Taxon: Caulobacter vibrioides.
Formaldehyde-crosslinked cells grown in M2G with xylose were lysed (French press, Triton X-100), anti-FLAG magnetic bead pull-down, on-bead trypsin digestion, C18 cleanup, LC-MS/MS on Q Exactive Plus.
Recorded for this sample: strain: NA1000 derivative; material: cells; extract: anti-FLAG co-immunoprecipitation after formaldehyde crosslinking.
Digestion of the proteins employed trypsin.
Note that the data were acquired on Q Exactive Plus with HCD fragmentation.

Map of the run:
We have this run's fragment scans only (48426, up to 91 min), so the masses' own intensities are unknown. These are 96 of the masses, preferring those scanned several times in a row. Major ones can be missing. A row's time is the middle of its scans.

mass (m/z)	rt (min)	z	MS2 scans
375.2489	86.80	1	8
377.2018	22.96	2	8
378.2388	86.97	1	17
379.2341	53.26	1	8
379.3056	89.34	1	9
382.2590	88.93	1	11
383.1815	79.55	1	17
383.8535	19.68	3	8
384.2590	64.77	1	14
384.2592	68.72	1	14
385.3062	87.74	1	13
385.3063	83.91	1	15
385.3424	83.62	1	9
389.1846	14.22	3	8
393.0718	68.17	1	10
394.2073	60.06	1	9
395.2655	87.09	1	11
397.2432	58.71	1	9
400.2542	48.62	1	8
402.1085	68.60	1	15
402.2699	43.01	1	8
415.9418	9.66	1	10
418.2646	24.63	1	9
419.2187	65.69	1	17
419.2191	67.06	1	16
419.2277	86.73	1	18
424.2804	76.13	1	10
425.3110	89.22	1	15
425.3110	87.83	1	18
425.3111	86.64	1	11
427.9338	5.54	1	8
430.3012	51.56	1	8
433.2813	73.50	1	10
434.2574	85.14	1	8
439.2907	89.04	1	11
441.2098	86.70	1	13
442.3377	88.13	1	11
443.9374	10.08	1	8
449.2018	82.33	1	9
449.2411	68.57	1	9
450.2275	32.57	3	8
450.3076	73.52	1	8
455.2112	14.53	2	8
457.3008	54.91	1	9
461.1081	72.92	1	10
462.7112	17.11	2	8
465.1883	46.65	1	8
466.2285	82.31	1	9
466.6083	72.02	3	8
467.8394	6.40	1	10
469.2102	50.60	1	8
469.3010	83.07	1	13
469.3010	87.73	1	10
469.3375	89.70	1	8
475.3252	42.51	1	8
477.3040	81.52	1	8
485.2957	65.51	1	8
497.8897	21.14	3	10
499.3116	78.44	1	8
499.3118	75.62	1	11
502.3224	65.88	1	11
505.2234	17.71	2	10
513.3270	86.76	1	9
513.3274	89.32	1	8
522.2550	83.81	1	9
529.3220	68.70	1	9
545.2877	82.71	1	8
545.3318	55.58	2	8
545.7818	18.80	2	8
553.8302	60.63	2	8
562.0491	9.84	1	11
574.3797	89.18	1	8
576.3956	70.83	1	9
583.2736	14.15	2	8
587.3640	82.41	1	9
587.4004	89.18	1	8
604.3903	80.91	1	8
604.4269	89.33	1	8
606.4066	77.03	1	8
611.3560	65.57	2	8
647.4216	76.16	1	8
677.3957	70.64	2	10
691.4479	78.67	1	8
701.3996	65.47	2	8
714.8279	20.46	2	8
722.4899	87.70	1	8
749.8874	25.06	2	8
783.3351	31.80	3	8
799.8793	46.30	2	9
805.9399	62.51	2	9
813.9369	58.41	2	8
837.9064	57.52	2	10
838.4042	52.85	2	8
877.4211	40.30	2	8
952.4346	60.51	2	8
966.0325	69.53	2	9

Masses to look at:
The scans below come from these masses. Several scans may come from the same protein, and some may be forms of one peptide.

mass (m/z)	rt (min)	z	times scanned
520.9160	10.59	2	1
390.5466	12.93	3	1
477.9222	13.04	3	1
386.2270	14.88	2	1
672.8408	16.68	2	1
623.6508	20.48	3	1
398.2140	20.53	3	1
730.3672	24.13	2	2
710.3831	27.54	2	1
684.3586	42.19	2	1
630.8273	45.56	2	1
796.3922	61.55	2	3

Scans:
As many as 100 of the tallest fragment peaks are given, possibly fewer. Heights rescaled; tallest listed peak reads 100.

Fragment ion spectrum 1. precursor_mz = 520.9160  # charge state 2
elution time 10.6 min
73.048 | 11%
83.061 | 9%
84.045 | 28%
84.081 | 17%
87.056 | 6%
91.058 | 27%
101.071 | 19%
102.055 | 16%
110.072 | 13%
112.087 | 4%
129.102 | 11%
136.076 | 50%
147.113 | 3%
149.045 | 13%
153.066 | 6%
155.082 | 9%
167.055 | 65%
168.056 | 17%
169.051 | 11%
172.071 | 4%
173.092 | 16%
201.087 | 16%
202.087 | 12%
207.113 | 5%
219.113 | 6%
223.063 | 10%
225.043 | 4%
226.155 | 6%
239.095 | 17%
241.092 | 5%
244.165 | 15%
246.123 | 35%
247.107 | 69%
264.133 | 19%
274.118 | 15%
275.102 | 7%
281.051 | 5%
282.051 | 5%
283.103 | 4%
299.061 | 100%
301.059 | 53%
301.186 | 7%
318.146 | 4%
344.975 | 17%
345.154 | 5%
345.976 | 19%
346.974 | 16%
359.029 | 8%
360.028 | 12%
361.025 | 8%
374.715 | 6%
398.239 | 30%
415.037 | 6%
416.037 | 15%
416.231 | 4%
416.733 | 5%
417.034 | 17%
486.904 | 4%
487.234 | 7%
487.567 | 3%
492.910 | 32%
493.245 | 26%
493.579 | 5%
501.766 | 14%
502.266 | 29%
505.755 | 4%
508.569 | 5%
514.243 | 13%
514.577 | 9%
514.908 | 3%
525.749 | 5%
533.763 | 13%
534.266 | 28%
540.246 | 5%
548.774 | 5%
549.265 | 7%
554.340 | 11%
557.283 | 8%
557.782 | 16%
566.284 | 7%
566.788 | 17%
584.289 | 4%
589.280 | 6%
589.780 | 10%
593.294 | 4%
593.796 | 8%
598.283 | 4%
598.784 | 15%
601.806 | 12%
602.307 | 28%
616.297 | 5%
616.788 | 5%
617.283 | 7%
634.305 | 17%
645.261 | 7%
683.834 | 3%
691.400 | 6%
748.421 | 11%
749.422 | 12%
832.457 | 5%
Matched peaks: no assignments
Candidates: unidentified

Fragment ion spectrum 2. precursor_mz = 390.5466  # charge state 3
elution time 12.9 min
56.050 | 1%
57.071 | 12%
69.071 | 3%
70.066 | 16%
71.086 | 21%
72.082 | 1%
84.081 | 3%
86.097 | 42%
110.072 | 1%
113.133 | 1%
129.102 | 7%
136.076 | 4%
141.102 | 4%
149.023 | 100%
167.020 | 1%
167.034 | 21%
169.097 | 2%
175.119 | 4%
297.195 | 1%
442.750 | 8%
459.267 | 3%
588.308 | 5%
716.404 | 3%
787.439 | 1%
Matched peaks: 175.119 (y1 +R); 459.267 (y4 +ANV); 588.308 (y5 +E); 716.404 (y6 +K); 787.439 (y7 +A); 442.750 (y8^2+ +P); 70.066 (imm. P); 72.082 (imm. V); 84.081 (imm. K-17); 86.097 (imm. L/I)
Candidates:
  IGDPAKEANVR [0.99]
From: Uncharacterized protein (CCNA_01929, A0A0H3C938)

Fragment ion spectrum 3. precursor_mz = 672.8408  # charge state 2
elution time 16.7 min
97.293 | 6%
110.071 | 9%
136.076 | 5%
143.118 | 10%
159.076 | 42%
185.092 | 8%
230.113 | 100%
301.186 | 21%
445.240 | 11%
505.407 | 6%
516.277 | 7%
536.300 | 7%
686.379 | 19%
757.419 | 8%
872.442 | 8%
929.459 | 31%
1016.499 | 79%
Matched peaks: 301.186 (y3 +GPK); 445.240 (y5 +GS); 516.277 (y6 +A); 686.379 (y8 +GI); 757.419 (y9 +A); 872.442 (y10 +D); 929.459 (y11 +G); 1016.499 (y12 +S); 159.076 (b2 +TG); 230.113 (b3 +A)
Candidates:
  TGAVSGDAGIAGSGPK [0.99]
From: LPS export ABC transporter periplasmic protein LptC (CCNA_01226, A0A0H3C7M2)

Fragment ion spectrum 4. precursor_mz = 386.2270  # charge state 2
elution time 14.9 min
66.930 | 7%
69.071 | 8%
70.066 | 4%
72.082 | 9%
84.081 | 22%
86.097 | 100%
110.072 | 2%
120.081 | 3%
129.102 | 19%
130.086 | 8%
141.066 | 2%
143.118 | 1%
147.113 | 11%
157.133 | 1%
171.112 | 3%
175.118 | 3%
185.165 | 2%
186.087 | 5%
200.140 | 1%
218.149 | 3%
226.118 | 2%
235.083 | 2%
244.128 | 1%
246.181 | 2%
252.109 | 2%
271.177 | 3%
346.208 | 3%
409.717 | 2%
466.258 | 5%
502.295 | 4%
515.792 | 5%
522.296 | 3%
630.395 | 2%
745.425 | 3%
Matched peaks: 175.118 (y1 +R); 186.087 (b2 +NA); 271.177 (a3); 72.082 (imm. V); 86.097 (imm. L/I)
Candidates:
  NAIVGAAR [0.75]
From: Carboxypeptidase G2 (CCNA_01677, A0A0H3C8N3), if the peptide is right

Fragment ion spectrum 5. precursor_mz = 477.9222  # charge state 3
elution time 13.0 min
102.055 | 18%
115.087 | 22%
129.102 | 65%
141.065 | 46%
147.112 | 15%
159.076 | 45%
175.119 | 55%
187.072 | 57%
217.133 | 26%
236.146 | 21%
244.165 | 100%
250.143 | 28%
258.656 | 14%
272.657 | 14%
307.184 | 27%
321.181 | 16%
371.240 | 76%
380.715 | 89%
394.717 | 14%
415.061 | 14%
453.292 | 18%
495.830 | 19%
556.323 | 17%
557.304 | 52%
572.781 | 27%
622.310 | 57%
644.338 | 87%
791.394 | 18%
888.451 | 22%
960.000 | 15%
Matched peaks: 147.112 (y1 +K); 244.165 (y2 +P); 557.304 (y6); 644.338 (y7 +S); 791.394 (y8 +F); 888.451 (y9 +P); 272.657 (b4^2+); 321.181 (b5^2+ +P); 394.717 (b6^2+ +F); 129.102 (y1-18)
Candidates:
  RKVC(+57.02)PFSGANAPK [0.99]
From: Small ribosomal subunit protein bS18 (rpsR, B8GVN5)

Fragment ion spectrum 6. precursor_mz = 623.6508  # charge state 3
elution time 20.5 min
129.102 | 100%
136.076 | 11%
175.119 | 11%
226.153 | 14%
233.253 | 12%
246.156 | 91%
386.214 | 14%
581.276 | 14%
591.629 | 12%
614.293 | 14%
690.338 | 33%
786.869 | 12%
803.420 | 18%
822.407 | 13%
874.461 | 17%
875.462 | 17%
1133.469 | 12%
Matched peaks: 175.119 (y1 +R); 246.156 (y2 +A); 690.338 (y6); 803.420 (y7 +I); 874.461 (y8 +A); 786.869 (y14^2+); 822.407 (y15^2+ +A); 226.153 (b2 +PK); 875.462 (y8 M+1)
Candidates:
  PKADEPNDKAIESLDAR [0.90]
From: ATP synthase protein I (CCNA_00374, A0A0H3C5Q8)

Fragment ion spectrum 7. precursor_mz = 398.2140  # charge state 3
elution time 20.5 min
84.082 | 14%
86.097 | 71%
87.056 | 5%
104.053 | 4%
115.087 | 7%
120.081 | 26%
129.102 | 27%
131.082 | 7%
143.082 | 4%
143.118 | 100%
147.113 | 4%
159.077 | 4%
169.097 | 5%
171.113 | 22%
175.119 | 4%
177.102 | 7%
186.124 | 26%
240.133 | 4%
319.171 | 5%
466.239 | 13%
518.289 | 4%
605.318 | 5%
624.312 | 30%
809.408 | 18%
Matched peaks: 147.113 (y1 +K); 518.289 (y5); 605.318 (y6 +S); 809.408 (y8 +GF); 171.113 (b2 +GL); 129.102 (y1-18); 143.118 (a2); 84.082 (imm. K-17); 86.097 (imm. L/I); 87.056 (imm. N); 120.081 (imm. F)
Candidates:
  GLNVGFSGGEKK [0.90]
From: ATP-dependent transporter SufC (sufC, A0A0H3C8K7)

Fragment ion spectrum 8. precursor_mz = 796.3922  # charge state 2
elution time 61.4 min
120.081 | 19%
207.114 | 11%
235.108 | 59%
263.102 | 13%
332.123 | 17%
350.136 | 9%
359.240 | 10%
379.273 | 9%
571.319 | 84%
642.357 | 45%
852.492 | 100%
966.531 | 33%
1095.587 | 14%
Matched peaks: 359.240 (y3 +ALR); 571.319 (y5 +PD); 642.357 (y6 +A); 852.492 (y8 +PL); 966.531 (y9 +N); 1095.587 (y10 +E); 263.102 (b2 +DF); 350.136 (b3 +S); 332.123 (b3-18); 235.108 (a2); 120.081 (imm. F)
Candidates:
  DFSFENPLAPDALR [0.99]
From: Protein-export protein SecB (secB, B8GW20)

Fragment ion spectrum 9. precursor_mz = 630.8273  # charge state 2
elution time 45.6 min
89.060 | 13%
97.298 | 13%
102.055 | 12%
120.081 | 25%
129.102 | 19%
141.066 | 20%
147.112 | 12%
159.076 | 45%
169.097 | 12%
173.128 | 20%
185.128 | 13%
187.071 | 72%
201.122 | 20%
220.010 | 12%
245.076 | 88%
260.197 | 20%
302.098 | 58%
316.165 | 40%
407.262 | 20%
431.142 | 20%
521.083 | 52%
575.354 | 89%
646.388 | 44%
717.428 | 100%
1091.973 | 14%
Matched peaks: 147.112 (y1 +K); 260.197 (y2 +L); 407.262 (y3 +F); 575.354 (y5 +PA); 646.388 (y6 +A); 717.428 (y7 +A); 187.071 (b2 +GE); 302.098 (b3 +D); 431.142 (b4 +E); 129.102 (y1-18); 159.076 (a2); 169.097 (internal AP); 185.128 (internal IA); 245.076 (internal ED); 316.165 (internal PAF); 102.055 (imm. E); 120.081 (imm. F)
Candidates:
  GEDEIAAPAFLK [0.99]
From: ATP-dependent transporter SufC (sufC, A0A0H3C8K7)

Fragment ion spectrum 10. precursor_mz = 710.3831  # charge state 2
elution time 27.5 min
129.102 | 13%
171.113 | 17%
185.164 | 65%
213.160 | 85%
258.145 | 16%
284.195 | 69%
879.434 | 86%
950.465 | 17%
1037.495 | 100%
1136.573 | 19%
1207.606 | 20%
Matched peaks: 879.434 (y8); 950.465 (y9 +A); 1037.495 (y10 +S); 1136.573 (y11 +V); 1207.606 (y12 +A); 213.160 (b2 +LV); 284.195 (b3 +A); 185.164 (a2); 171.113 (internal VA); 258.145 (internal AVS)
Candidates:
  LVAVSAPTNSAYAR [0.90]
From: DNA 3'-5' helicase (uvrD, A0A0H3C7U0)

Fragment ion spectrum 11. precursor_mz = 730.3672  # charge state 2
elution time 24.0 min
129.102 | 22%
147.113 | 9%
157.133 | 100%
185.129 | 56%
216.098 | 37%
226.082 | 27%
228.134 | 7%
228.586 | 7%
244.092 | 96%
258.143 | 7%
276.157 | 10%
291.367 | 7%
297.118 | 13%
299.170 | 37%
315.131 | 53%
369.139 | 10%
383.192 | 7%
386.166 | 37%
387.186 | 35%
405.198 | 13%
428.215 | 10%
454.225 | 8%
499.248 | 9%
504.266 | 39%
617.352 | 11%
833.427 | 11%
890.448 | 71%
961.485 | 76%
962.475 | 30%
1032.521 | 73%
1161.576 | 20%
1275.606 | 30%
Matched peaks: 147.113 (y1 +K); 276.157 (y2 +E); 405.198 (y3 +E); 504.266 (y4 +V); 617.352 (y5 +I); 833.427 (y7 +SE); 890.448 (y8 +G); 961.485 (y9 +A); 1032.521 (y10 +A); 1275.606 (y12 +NE); 185.129 (b2 +AI); 299.170 (b3 +N); 428.215 (b4 +E); 499.248 (b5 +A); 129.102 (y1-18); 258.143 (y2-18); 387.186 (y3-18); 157.133 (a2); 216.098 (internal AGS); 226.082 (internal NE-18); 228.134 (internal IN); 244.092 (internal NE); 297.118 (internal NEA-18); 315.131 (internal NEA); 386.166 (internal NEAA)
Candidates:
  AINEAAGSEIVEEK [0.99]
From: Uncharacterized protein (CCNA_01929, A0A0H3C938)

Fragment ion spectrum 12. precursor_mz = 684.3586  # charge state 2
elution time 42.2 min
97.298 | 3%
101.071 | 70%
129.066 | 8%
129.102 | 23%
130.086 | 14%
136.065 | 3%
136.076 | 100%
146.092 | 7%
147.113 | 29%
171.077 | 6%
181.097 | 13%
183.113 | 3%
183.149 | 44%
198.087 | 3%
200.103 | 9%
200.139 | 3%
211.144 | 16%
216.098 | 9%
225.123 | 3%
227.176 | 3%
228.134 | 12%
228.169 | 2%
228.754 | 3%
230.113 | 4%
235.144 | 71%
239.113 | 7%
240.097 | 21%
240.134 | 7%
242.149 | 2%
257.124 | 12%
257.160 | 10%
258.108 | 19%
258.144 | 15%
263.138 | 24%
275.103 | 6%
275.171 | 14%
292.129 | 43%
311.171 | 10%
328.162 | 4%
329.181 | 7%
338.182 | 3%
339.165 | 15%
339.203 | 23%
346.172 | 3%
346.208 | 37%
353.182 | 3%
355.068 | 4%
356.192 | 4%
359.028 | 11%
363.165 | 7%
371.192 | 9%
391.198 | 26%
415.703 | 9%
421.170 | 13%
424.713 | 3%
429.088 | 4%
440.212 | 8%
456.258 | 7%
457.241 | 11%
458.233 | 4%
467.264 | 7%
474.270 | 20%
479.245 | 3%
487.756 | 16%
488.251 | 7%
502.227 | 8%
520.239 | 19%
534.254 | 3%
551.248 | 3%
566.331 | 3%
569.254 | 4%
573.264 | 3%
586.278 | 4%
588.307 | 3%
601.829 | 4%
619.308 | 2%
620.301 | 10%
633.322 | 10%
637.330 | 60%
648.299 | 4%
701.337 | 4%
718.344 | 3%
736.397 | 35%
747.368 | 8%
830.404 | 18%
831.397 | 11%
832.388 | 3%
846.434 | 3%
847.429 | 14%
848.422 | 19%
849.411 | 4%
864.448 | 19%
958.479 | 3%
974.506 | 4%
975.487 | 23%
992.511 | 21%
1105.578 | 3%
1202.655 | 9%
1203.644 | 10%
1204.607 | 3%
Matched peaks: no assignments
Candidates: not identified
Some peaks fit a peptide that may have been co-isolated: VYQELNTPIQQVYQAQK (3+, m/z 684.02): 147.113 (y1); 263.138 (b2); 275.171 (y2); 346.208 (y3); 391.198 (b3); 474.270 (y4); 520.239 (b4); 633.322 (b5); 637.330 (y5); 736.397 (y6); 747.368 (b6); 992.511 (y8); 1202.655 (y10)

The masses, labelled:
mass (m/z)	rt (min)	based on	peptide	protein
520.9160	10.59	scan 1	unlabelled	-
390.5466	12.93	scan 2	IGDPAKEANVR	Uncharacterized protein (A0A0H3C938)
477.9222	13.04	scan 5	RKVC(+57.02)PFSGANAPK	rpsR
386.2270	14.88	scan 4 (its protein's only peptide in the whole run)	NAIVGAAR (uncertain)	Carboxypeptidase G2 (A0A0H3C8N3), if the peptide is right (rests on one peptide)
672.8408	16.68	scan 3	TGAVSGDAGIAGSGPK	LPS export ABC transporter periplasmic protein LptC (A0A0H3C7M2)
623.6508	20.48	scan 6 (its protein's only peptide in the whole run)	PKADEPNDKAIESLDAR	ATP synthase protein I (A0A0H3C5Q8) (rests on one peptide)
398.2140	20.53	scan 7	GLNVGFSGGEKK	sufC
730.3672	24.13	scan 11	AINEAAGSEIVEEK	Uncharacterized protein (A0A0H3C938)
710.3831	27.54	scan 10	LVAVSAPTNSAYAR	uvrD
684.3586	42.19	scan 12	unlabelled	-
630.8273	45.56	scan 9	GEDEIAAPAFLK	sufC
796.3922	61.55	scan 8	DFSFENPLAPDALR	secB

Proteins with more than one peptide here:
- Scans 2 and 11: 2 peptides of Uncharacterized protein (CCNA_01929, A0A0H3C938). These scans cover residues 26-36 and 110-123 of its 134 residues.
- Scans 7 and 9: 2 peptides of ATP-dependent transporter SufC (sufC, A0A0H3C8K7). These scans cover residues 111-122 and 141-152 of its 249 residues.